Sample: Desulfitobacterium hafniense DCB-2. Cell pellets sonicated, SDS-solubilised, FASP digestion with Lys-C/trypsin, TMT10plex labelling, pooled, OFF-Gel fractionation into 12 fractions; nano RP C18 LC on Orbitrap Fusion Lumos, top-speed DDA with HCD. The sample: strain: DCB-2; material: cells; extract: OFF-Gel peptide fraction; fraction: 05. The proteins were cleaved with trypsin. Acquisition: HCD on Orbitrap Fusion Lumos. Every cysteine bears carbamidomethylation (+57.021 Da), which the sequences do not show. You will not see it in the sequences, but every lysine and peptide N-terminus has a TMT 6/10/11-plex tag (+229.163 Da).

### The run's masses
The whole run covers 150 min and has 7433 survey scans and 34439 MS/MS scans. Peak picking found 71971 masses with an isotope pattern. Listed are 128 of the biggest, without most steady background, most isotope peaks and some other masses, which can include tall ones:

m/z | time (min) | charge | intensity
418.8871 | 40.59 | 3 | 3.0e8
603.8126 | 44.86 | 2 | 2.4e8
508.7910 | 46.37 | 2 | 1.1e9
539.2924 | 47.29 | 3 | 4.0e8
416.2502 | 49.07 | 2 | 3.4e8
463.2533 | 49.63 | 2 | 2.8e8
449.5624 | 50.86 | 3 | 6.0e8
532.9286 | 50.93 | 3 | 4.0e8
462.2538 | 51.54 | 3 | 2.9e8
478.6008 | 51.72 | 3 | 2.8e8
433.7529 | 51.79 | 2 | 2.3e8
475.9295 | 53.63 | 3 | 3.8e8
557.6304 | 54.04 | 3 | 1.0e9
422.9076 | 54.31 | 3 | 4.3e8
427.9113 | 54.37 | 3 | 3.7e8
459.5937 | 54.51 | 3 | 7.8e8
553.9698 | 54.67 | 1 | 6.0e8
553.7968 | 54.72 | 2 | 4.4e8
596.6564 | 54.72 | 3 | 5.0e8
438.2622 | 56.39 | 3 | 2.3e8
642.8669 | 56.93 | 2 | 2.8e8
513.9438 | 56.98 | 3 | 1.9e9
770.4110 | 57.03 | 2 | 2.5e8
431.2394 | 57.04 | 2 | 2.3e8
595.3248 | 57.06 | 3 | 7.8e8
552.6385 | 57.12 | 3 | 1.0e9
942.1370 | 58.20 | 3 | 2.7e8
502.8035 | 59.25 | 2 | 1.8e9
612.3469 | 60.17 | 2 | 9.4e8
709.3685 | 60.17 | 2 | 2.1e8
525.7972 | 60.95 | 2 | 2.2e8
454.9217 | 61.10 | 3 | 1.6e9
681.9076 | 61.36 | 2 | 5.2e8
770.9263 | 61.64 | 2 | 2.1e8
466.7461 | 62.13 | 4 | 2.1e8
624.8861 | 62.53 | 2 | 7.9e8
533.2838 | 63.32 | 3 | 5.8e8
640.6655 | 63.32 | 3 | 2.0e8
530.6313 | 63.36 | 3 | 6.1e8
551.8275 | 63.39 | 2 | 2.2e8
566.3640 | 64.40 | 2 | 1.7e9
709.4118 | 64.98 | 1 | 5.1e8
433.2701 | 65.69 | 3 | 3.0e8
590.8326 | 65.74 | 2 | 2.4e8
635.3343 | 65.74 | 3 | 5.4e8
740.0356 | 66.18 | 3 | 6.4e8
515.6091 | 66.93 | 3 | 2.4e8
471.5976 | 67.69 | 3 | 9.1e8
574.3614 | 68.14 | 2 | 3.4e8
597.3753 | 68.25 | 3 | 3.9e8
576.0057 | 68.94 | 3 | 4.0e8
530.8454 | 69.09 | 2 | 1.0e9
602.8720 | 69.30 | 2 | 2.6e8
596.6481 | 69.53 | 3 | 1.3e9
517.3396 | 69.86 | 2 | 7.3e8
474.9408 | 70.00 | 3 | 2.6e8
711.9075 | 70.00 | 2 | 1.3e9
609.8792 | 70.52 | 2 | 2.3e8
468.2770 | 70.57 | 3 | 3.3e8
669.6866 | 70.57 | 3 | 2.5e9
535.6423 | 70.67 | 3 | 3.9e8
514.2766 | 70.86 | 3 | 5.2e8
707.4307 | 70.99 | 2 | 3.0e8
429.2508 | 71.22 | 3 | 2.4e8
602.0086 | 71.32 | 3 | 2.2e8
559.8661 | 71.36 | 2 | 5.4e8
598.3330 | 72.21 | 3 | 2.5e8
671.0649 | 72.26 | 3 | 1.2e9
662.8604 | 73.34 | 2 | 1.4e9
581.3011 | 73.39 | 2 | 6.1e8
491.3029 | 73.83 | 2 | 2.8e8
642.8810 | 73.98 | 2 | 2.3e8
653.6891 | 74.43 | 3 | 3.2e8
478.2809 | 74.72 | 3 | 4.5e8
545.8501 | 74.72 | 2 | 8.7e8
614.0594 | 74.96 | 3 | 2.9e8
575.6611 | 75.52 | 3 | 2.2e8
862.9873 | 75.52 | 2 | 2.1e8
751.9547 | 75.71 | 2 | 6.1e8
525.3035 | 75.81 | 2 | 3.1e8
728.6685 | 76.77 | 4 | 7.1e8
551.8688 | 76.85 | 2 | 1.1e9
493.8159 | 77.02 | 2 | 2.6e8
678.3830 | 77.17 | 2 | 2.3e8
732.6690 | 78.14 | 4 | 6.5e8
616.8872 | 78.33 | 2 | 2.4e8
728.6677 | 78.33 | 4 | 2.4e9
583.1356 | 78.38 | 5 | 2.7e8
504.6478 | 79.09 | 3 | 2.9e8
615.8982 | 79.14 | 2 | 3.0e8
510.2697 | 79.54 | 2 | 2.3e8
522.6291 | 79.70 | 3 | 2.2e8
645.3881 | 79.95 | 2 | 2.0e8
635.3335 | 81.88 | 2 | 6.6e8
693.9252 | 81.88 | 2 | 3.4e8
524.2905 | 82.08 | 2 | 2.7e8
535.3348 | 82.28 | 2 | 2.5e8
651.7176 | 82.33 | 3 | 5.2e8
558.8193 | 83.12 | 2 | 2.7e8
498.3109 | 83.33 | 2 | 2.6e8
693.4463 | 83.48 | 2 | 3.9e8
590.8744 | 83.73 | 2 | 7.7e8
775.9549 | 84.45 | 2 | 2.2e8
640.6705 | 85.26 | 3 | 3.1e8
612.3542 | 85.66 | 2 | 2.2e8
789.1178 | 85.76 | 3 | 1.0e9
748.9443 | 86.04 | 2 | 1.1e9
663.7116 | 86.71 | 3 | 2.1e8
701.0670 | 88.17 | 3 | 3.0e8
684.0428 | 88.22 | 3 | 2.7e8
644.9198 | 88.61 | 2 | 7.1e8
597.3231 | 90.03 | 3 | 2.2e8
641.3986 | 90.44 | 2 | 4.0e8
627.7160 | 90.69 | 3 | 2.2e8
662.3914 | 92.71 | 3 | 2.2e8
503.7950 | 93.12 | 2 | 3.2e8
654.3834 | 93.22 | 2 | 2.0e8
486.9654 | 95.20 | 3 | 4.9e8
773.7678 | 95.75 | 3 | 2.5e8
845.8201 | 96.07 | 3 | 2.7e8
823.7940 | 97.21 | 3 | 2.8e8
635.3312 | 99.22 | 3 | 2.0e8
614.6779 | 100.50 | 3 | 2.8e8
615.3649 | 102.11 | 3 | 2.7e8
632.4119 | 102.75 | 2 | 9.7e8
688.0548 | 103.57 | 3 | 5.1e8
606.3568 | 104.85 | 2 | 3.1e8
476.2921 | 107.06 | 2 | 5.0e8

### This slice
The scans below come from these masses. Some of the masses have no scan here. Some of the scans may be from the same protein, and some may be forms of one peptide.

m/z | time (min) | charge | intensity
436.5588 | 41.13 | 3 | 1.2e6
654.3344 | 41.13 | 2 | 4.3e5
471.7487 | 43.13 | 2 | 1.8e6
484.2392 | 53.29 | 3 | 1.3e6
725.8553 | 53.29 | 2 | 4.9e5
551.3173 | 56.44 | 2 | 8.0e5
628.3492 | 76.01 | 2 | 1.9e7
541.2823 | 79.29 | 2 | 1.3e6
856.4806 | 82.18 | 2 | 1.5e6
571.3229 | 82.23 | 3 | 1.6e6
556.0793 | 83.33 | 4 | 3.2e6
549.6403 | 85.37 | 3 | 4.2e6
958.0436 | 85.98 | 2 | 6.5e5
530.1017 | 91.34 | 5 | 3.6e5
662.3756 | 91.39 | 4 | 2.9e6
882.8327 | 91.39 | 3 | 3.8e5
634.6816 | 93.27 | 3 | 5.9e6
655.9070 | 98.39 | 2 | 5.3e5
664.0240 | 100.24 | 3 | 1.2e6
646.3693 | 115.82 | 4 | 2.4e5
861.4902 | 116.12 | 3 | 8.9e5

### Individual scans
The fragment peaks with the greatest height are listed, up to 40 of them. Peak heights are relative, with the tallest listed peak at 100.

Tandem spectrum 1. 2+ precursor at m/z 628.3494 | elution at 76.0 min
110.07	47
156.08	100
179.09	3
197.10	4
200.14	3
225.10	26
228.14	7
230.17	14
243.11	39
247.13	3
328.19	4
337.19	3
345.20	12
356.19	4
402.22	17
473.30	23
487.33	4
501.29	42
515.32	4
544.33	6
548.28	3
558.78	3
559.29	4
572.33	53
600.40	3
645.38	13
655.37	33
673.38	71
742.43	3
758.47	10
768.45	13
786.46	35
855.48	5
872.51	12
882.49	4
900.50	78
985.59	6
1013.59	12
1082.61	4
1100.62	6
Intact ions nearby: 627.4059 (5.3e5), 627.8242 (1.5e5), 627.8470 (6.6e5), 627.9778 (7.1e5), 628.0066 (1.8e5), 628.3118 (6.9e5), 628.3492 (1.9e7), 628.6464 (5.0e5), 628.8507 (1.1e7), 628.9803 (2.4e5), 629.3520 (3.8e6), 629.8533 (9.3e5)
Peaks accounted for:
156.08	y1 +H
243.11	y2 +S
356.19	y3 +L
345.20	b1 +D
402.22	b2 +G
501.29	b3 +V
572.33	b4 +A
673.38	b5 +T
786.46	b6 +L
900.50	b7 +N
1013.59	b8 +L
1100.62	b9 +S
225.10	y2-H2O
655.37	b5-H2O
768.45	b6-H2O
882.49	b7-H2O
1082.61	b9-H2O
473.30	a3
544.33	a4
645.38	a5
758.47	a6
872.51	a7
985.59	a8
200.14	internal LN-CO
228.14	internal LN
110.07	immonium H
230.17	cleaved tag
Assignment: DGVATLNLSH
Confidence: almost certain
Not ruled out: none

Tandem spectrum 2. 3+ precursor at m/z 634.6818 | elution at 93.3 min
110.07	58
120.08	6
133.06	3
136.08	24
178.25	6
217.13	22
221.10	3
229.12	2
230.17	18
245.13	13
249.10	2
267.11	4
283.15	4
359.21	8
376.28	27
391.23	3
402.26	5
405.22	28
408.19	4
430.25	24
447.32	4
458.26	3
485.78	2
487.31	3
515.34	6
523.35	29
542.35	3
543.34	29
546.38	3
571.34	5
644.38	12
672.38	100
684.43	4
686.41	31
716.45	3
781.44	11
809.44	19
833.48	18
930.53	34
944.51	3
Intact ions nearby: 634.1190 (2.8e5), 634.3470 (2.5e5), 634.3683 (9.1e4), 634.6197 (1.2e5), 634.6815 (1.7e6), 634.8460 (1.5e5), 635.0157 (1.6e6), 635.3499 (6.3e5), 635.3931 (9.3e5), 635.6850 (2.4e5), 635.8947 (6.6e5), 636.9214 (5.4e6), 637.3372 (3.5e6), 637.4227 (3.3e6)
Peaks accounted for:
376.28	y1 +K
523.35	y2 +F
686.41	y3 +Y
833.48	y4 +F
930.53	y5 +P
359.21	b1 +E
430.25	b2 +A
543.34	b3 +I
672.38	b4 +E
809.44	b5 +H
405.22	b5++
402.26	a2
515.34	a3
644.38	a4
781.44	a5
217.13	internal PF-CO
245.13	internal PF
249.10	internal EH-H2O
267.11	internal EH
408.19	internal YPF
110.07	immonium H
120.08	immonium F
136.08	immonium Y
230.17	cleaved tag
Assignment: EAIEHYPFYFK
Confidence: almost certain
Not ruled out: none

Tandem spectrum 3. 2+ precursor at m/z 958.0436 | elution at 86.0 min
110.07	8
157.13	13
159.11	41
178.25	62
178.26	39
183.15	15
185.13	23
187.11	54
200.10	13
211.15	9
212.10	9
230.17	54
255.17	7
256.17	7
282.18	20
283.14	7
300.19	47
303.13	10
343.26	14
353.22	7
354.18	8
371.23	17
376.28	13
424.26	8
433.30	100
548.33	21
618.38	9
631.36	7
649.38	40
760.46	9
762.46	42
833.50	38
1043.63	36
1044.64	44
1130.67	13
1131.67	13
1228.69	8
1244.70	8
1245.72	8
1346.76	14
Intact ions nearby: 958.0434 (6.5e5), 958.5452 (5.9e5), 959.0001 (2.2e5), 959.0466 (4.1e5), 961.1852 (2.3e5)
Peaks accounted for: nothing assigned
Assignment: unidentified

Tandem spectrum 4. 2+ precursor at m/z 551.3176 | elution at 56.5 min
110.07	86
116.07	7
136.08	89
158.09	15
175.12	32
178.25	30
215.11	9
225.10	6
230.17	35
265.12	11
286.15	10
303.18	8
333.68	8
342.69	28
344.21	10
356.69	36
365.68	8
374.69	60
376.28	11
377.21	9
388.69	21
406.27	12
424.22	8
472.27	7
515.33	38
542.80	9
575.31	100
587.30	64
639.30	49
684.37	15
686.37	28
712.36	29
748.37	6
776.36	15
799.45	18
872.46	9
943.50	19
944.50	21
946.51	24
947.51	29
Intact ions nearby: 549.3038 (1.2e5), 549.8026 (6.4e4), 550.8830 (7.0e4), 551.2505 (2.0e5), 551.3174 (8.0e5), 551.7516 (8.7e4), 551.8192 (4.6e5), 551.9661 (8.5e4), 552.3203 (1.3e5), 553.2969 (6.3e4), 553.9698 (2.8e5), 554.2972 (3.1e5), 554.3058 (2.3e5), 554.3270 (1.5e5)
Peaks accounted for:
175.12	y1 +R
303.18	y3 +AG
515.33	y5 +VL
344.21	b1 +N
472.27	b2 +Q
587.30	b3 +D
686.37	b4 +V
799.45	b5 +L
158.09	y1-NH3
215.11	y2-NH3
286.15	y3-NH3
542.80	precursor-NH3++
230.17	cleaved tag
Assignment: NQDVLAGR
Confidence: almost certain
Not ruled out: none

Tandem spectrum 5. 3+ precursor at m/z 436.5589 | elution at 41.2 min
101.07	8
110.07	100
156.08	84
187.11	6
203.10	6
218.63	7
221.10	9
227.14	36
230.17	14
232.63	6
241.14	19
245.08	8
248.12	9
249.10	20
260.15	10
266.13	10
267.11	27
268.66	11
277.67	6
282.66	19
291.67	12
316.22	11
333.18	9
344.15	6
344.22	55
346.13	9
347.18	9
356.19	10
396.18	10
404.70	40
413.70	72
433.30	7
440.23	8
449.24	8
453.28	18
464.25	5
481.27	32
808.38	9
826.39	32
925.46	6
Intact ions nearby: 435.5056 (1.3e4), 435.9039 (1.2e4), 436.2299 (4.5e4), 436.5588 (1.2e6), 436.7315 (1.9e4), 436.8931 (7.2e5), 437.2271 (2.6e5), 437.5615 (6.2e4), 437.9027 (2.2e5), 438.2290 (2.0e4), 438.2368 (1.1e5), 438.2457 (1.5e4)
Peaks accounted for:
156.08	y1 +H
344.22	b1 +N
481.27	b2 +H
241.14	b2++
291.67	b3++ +T
356.19	b4++ +E
826.39	b5 +D
413.70	b5++
925.46	b6 +V
266.13	y2-H2O
267.11	y2-NH3
464.25	b2-NH3
232.63	b2-NH3++
282.66	b3-H2O++
347.18	b4-H2O++
808.38	b5-H2O
404.70	b5-H2O++
316.22	a1
453.28	a2
245.08	internal ED
344.15	internal EDV
346.13	internal TED
101.07	immonium Q
110.07	immonium H
230.17	cleaved tag
Assignment: NHTEDVVQH
Confidence: almost certain
Not ruled out: none

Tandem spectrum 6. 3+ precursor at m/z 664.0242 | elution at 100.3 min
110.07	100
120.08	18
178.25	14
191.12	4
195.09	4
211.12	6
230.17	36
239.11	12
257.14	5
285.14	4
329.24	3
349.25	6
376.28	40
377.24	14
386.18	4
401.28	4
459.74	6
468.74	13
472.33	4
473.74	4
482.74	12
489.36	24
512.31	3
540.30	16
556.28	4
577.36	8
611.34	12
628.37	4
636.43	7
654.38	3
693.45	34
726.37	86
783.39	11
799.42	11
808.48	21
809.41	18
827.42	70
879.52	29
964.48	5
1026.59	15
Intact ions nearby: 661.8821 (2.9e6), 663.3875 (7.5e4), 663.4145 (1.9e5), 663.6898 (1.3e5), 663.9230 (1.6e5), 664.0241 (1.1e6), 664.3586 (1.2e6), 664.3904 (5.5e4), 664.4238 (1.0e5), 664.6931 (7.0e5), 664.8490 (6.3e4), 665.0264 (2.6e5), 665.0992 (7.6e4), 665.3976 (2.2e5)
Peaks accounted for:
376.28	y1 +K
489.36	y2 +I
636.43	y3 +F
693.45	y4 +G
808.48	y5 +D
879.52	y6 +A
1026.59	y7 +F
377.24	b1 +F
540.30	b2 +Y
611.34	b3 +A
726.37	b4 +D
827.42	b5 +T
964.48	b6 +H
482.74	b6++
556.28	b7++ +F
809.41	b5-H2O
473.74	b6-H2O++
349.25	a1
512.31	a2
799.42	a5
211.12	internal TH-CO
239.11	internal TH
257.14	internal HF-CO
285.14	internal HF
386.18	internal THF
110.07	immonium H
120.08	immonium F
230.17	cleaved tag
Assignment: FYADTHFADGFIK
Confidence: almost certain
Not ruled out: none

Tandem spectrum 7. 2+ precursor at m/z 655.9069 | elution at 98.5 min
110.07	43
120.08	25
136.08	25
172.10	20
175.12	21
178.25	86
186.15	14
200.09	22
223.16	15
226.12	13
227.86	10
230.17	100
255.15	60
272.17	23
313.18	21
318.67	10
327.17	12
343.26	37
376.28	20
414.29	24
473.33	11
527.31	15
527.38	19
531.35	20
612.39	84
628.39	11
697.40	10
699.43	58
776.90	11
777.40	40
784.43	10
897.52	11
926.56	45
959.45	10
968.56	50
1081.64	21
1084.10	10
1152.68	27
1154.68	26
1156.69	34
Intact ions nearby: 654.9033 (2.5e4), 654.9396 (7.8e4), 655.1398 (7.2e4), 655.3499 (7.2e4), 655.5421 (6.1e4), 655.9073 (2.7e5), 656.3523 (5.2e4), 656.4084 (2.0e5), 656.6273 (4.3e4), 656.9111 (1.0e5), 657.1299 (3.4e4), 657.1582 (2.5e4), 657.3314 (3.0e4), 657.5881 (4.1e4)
Peaks accounted for:
175.12	y1 +R
272.17	y2 +P
612.39	y6
784.43	y8 +GD
897.52	y9 +L
968.56	y10 +A
343.26	b1 +L
414.29	b2 +A
527.38	b3 +L
699.43	b5 +GD
926.56	b8 +IGG
255.15	y2-NH3
230.17	cleaved tag
Assignment: LALGDIGGIPR
Confidence: almost certain
Not ruled out: none

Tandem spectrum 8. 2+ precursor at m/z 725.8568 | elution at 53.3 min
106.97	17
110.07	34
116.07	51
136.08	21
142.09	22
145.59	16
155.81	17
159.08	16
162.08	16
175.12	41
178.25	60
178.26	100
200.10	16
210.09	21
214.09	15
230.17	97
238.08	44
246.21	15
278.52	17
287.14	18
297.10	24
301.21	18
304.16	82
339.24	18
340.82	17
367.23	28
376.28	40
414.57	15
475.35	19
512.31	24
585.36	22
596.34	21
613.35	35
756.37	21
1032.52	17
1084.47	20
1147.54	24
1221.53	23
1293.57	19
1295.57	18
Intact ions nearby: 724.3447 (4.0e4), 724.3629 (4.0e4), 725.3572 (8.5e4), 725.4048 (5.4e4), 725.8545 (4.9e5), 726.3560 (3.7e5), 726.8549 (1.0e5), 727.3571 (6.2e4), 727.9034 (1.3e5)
Peaks accounted for:
175.12	y1 +R
304.16	y2 +E
1084.47	y9
367.23	b1 +H
596.34	b4 +SAA
756.37	b5 +C
1032.52	b7 +YI
1147.54	b8 +D
287.14	y2-NH3
339.24	a1
110.07	immonium H
136.08	immonium Y
230.17	cleaved tag
Assignment: HSAACYIDER
Confidence: almost certain
Not ruled out: none

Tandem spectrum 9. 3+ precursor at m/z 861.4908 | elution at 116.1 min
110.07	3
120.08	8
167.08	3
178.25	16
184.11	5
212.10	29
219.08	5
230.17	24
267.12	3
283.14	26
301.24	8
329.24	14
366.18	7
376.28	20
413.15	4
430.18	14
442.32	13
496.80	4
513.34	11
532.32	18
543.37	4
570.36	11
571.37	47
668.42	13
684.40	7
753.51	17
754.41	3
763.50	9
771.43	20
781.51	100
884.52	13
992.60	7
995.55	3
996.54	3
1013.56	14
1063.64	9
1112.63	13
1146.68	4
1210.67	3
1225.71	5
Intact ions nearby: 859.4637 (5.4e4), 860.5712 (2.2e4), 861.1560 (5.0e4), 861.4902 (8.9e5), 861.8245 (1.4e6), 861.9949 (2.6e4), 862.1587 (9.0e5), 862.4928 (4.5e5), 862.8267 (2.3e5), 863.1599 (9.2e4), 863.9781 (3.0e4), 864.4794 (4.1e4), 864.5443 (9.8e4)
Peaks accounted for:
376.28	y1 +K
513.34	y2 +H
570.36	y3 +G
684.40	y4 +N
771.43	y5 +S
884.52	y6 +L
1013.56	y7 +E
1112.63	y8 +V
1225.71	y9 +L
329.24	b1 +V
442.32	b2 +L
571.37	b3 +E
668.42	b4 +P
781.51	b5 +L
992.60	b7 +PN
1063.64	b8 +A
1210.67	b9 +M[Oxidation]
754.41	y5-NH3
995.55	y7-H2O
996.54	y7-NH3
763.50	b5-H2O
1146.68	b9-CH4SO
301.24	a1
543.37	a3
753.51	a5
184.11	internal PN-CO
212.10	internal PN
219.08	internal AM[Oxidation]
283.14	internal PNA
430.18	internal PNAM[Oxidation]
110.07	immonium H
120.08	immonium F
230.17	cleaved tag
Assignment: VLEPLPNAM[Oxidation]FLVELSNGHK
Confidence: almost certain
Not ruled out: none

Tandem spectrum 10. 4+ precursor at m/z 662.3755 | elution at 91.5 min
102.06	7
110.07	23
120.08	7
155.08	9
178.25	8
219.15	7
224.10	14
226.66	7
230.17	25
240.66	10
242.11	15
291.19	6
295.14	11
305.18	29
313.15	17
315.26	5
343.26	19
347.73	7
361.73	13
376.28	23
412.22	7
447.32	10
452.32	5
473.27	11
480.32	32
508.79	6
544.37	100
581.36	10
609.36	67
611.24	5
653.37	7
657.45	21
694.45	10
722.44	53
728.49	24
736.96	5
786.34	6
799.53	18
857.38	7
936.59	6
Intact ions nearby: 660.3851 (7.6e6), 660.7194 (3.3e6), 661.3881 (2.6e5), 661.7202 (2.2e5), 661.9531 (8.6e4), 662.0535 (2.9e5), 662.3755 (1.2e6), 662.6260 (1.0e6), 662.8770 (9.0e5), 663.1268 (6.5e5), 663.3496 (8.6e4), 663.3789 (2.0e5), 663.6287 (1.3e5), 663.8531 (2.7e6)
Peaks accounted for:
376.28	y1 +K
447.32	y2 +A
544.37	y3 +P
657.45	y4 +L
728.49	y5 +A
799.53	y6 +A
936.59	y7 +H
343.26	b1 +L
480.32	b2 +H
240.66	b2++
609.36	b3 +E
305.18	b3++
722.44	b4 +L
361.73	b4++
473.27	b7-H2O++
508.79	b8-H2O++
315.26	a1
452.32	a2
581.36	a3
694.45	a4
155.08	internal PG
224.10	internal PGS-H2O
242.11	internal PGS
313.15	internal PGSA
412.22	internal PGSAV
102.06	immonium E
110.07	immonium H
120.08	immonium F
230.17	cleaved tag
Assignment: LHELPGSAVFVDESHAALPAK
Confidence: almost certain
Not ruled out: none

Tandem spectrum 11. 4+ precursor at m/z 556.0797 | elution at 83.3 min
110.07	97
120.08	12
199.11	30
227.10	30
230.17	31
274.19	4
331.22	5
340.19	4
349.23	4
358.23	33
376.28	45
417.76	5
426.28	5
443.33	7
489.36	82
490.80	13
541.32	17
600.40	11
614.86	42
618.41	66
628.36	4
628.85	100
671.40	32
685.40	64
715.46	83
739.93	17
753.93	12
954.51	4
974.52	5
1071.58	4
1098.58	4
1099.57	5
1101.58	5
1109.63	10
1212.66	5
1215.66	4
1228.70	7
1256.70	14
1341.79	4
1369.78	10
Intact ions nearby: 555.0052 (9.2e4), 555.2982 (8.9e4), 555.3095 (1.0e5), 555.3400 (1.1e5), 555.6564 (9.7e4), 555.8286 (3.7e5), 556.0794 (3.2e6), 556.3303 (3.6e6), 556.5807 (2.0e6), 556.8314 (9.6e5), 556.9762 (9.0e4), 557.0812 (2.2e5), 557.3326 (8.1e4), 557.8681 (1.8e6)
Peaks accounted for:
376.28	y1 +K
489.36	y2 +L
618.41	y3 +E
715.46	y4 +P
358.23	y4++
331.22	b1 +T
426.28	b3++ +YK
490.80	b4++ +E
1109.63	b5 +E
1256.70	b6 +F
628.85	b6++
1369.78	b7 +L
685.40	b7++
753.93	b8++ +H
600.40	y3-H2O
349.23	y4-H2O++
417.76	b3-NH3++
1228.70	a6
1341.79	a7
199.11	internal PE-CO
227.10	internal PE
340.19	internal PEL
110.07	immonium H
120.08	immonium F
230.17	cleaved tag
Assignment: TYKEEFLHPELK
Confidence: almost certain
Not ruled out: none

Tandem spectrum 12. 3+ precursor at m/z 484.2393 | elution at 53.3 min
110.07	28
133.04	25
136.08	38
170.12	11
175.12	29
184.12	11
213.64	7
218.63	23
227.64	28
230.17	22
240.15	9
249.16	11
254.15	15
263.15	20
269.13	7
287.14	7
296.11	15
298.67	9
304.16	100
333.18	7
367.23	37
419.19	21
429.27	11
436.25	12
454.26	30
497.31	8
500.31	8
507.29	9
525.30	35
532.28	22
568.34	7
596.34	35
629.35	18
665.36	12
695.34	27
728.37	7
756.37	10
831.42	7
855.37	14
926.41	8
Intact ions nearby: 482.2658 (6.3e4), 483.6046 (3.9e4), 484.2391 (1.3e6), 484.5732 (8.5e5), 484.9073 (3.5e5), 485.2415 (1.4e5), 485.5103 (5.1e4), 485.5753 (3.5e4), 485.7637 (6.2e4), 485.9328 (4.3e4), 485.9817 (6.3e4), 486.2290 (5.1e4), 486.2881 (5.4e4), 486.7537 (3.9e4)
Same neutral mass as scan 8, in a different charge state and at about the same time. Shared peaks include that scan's b1, b4, b5, y1 and y2.
Peaks accounted for:
175.12	y1 +R
304.16	y2 +E
419.19	y3 +D
532.28	y4 +I
695.34	y5 +Y
855.37	y6 +C
926.41	y7 +A
367.23	b1 +H
184.12	b1++
454.26	b2 +S
227.64	b2++
525.30	b3 +A
263.15	b3++
596.34	b4 +A
298.67	b4++
756.37	b5 +C
287.14	y2-NH3
436.25	b2-H2O
218.63	b2-H2O++
507.29	b3-H2O
254.15	b3-H2O++
497.31	a3
568.34	a4
728.37	a5
110.07	immonium H
133.04	immonium C(cam)
136.08	immonium Y
230.17	cleaved tag
Assignment: HSAACYIDER
Confidence: almost certain
Not ruled out: none

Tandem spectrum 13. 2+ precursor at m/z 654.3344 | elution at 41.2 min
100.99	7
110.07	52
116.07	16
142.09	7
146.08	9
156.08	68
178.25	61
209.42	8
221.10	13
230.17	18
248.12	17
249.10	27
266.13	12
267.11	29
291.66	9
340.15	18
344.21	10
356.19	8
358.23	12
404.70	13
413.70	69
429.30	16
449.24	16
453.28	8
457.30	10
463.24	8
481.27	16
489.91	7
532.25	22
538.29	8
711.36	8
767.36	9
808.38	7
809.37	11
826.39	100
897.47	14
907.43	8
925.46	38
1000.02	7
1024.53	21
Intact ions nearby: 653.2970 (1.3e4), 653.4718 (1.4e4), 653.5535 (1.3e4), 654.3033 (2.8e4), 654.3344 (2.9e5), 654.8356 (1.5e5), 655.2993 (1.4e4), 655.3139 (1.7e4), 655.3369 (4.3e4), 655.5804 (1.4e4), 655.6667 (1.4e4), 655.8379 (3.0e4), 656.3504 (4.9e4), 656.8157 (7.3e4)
Same neutral mass as scan 5, at another charge and at about the same time. The peaks in common include scan 5's b1, b2, b4++, b5, b5++, b6 and y1.
Peaks accounted for:
156.08	y1 +H
344.21	b1 +N
481.27	b2 +H
711.36	b4 +TE
356.19	b4++
826.39	b5 +D
413.70	b5++
925.46	b6 +V
463.24	b6++
1024.53	b7 +V
266.13	y2-H2O
267.11	y2-NH3
808.38	b5-H2O
809.37	b5-NH3
404.70	b5-H2O++
453.28	a2
897.47	a6
110.07	immonium H
230.17	cleaved tag
Assignment: NHTEDVVQH
Confidence: almost certain
Not ruled out: none

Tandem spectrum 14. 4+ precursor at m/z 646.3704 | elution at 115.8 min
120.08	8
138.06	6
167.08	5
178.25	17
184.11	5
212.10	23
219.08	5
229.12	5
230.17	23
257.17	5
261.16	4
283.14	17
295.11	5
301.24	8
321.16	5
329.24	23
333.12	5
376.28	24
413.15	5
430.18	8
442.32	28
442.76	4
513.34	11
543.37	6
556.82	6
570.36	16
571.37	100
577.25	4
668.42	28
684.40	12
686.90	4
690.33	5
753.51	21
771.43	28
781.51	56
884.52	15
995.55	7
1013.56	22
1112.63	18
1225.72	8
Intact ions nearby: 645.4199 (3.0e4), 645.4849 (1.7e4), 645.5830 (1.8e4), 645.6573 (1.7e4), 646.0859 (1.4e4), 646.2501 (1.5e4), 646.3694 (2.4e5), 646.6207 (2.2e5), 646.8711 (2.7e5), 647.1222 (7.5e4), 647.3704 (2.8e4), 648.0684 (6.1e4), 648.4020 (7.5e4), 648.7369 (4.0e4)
Same neutral mass as scan 9, in a different charge state and at about the same time. Shared peaks include scan 9's y2, y3, y4, y5, y6, y7, y8 and y9.
Peaks accounted for:
376.28	y1 +K
513.34	y2 +H
257.17	y2++
570.36	y3 +G
684.40	y4 +N
771.43	y5 +S
884.52	y6 +L
442.76	y6++
1013.56	y7 +E
1112.63	y8 +V
556.82	y8++
1225.72	y9 +L
686.90	y10++ +F
329.24	b1 +V
442.32	b2 +L
571.37	b3 +E
668.42	b4 +P
781.51	b5 +L
995.55	y7-H2O
301.24	a1
543.37	a3
753.51	a5
184.11	internal PN-CO
212.10	internal PN
219.08	internal AM[Oxidation]
229.12	internal VE
261.16	internal FL
283.14	internal PNA
295.11	internal M[Oxidation]F
333.12	internal NAM[Oxidation]
430.18	internal PNAM[Oxidation]
577.25	internal PNAM[Oxidation]F
690.33	internal PNAM[Oxidation]FL
120.08	immonium F
230.17	cleaved tag
Assignment: VLEPLPNAM[Oxidation]FLVELSNGHK
Confidence: almost certain
Not ruled out: none

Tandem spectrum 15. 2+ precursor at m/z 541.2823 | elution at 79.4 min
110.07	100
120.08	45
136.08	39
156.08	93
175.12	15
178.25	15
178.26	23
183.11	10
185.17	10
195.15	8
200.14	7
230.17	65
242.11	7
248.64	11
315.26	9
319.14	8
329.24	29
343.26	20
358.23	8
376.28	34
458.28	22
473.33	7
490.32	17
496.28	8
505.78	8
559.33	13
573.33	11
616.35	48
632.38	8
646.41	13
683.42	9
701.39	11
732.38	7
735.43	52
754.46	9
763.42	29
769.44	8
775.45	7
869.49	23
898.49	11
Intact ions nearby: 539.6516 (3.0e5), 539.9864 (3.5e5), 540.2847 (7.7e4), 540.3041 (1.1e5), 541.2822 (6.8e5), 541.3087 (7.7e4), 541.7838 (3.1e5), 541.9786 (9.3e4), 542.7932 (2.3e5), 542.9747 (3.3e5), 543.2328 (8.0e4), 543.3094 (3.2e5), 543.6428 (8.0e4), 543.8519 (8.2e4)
Peaks accounted for:
156.08	y1 +H
319.14	y2 +Y
343.26	b1 +L
458.28	b2 +D
559.33	b3 +T
616.35	b4 +G
763.42	b5 +F
315.26	a1
735.43	a5
110.07	immonium H
120.08	immonium F
136.08	immonium Y
230.17	cleaved tag
Assignment: LDTGFYH
Confidence: almost certain
Not ruled out: none

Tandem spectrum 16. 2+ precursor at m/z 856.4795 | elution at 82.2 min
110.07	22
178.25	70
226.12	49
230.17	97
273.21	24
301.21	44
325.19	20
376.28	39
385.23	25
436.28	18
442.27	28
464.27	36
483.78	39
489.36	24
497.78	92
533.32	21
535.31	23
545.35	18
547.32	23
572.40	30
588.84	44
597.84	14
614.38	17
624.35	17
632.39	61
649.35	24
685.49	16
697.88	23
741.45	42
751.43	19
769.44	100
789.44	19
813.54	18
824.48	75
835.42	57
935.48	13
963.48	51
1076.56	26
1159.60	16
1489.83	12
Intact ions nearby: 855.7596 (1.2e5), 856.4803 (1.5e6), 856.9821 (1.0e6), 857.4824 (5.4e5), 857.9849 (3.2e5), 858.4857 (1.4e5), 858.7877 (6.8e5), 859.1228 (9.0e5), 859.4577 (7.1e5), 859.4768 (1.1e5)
Peaks accounted for:
376.28	y1 +K
489.36	y2 +L
301.21	b1 +A
464.27	b2 +Y
535.31	b3 +A
649.35	b4 +N
835.42	b6 +AD
963.48	b7 +Q
1076.56	b8 +L
572.40	y3-CH4SO
685.49	y4-CH4SO
813.54	y5-CH4SO
1159.60	b9-CH4SO
273.21	a1
436.28	a2
935.48	a7
824.48	precursor-CH4SO++
230.17	cleaved tag
Assignment: AYANADQLM[Oxidation]LK
Confidence: almost certain
Not ruled out: none

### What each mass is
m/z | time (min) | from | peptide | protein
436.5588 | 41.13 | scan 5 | NHTEDVVQH | Putative ComF operon protein (B8G031)
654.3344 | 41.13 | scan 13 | NHTEDVVQH | Putative ComF operon protein (B8G031)
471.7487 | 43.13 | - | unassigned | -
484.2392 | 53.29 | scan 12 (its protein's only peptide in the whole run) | HSAACYIDER | Urocanate reductase (B8FRN8) (rests on one peptide)
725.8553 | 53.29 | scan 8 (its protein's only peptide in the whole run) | HSAACYIDER | Urocanate reductase (B8FRN8) (rests on one peptide)
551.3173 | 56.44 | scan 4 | NQDVLAGR | CRISPR-associated HD domain protein (B8FSK9)
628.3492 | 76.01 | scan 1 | DGVATLNLSH | Spore germination protein-like protein (B8FTY3)
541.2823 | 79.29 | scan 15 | LDTGFYH | Diguanylate cyclase (B8FQ24)
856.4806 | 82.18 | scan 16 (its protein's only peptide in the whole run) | AYANADQLM[Oxidation]LK | panB (rests on one peptide)
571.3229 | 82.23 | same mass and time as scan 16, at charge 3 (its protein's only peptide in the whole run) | AYANADQLM[Oxidation]LK | panB (rests on one peptide)
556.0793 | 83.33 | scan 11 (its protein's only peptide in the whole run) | TYKEEFLHPELK | Nitroreductase (B8FVA8) (rests on one peptide)
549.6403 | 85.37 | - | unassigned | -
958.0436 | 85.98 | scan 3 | unassigned | -
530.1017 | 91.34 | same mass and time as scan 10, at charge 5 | LHELPGSAVFVDESHAALPAK | CRISPR-associated HD domain protein (B8FSK9)
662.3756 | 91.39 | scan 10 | LHELPGSAVFVDESHAALPAK | CRISPR-associated HD domain protein (B8FSK9)
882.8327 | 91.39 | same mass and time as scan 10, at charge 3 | LHELPGSAVFVDESHAALPAK | CRISPR-associated HD domain protein (B8FSK9)
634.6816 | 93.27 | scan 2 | EAIEHYPFYFK | Diguanylate cyclase (B8FQ24)
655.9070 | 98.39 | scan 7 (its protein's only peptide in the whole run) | LALGDIGGIPR | hcp (rests on one peptide)
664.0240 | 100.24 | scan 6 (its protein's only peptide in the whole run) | FYADTHFADGFIK | ABC3 transporter permease protein domain-containing protein (B8FXS3) (rests on one peptide)
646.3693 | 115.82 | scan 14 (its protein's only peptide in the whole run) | VLEPLPNAM[Oxidation]FLVELSNGHK | infA (rests on one peptide)
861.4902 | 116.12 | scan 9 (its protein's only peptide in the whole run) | VLEPLPNAM[Oxidation]FLVELSNGHK | infA (rests on one peptide)

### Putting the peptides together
- Scans 2 and 15: 2 peptides of Diguanylate cyclase (Dhaf_3467, B8FQ24). These scans cover residues 53-59 and 227-237 of its 284 residues.
- Scans 4 and 10: 2 peptides of CRISPR-associated HD domain protein (Dhaf_2186, B8FSK9). These scans cover residues 66-73 and 356-376 of its 729 residues.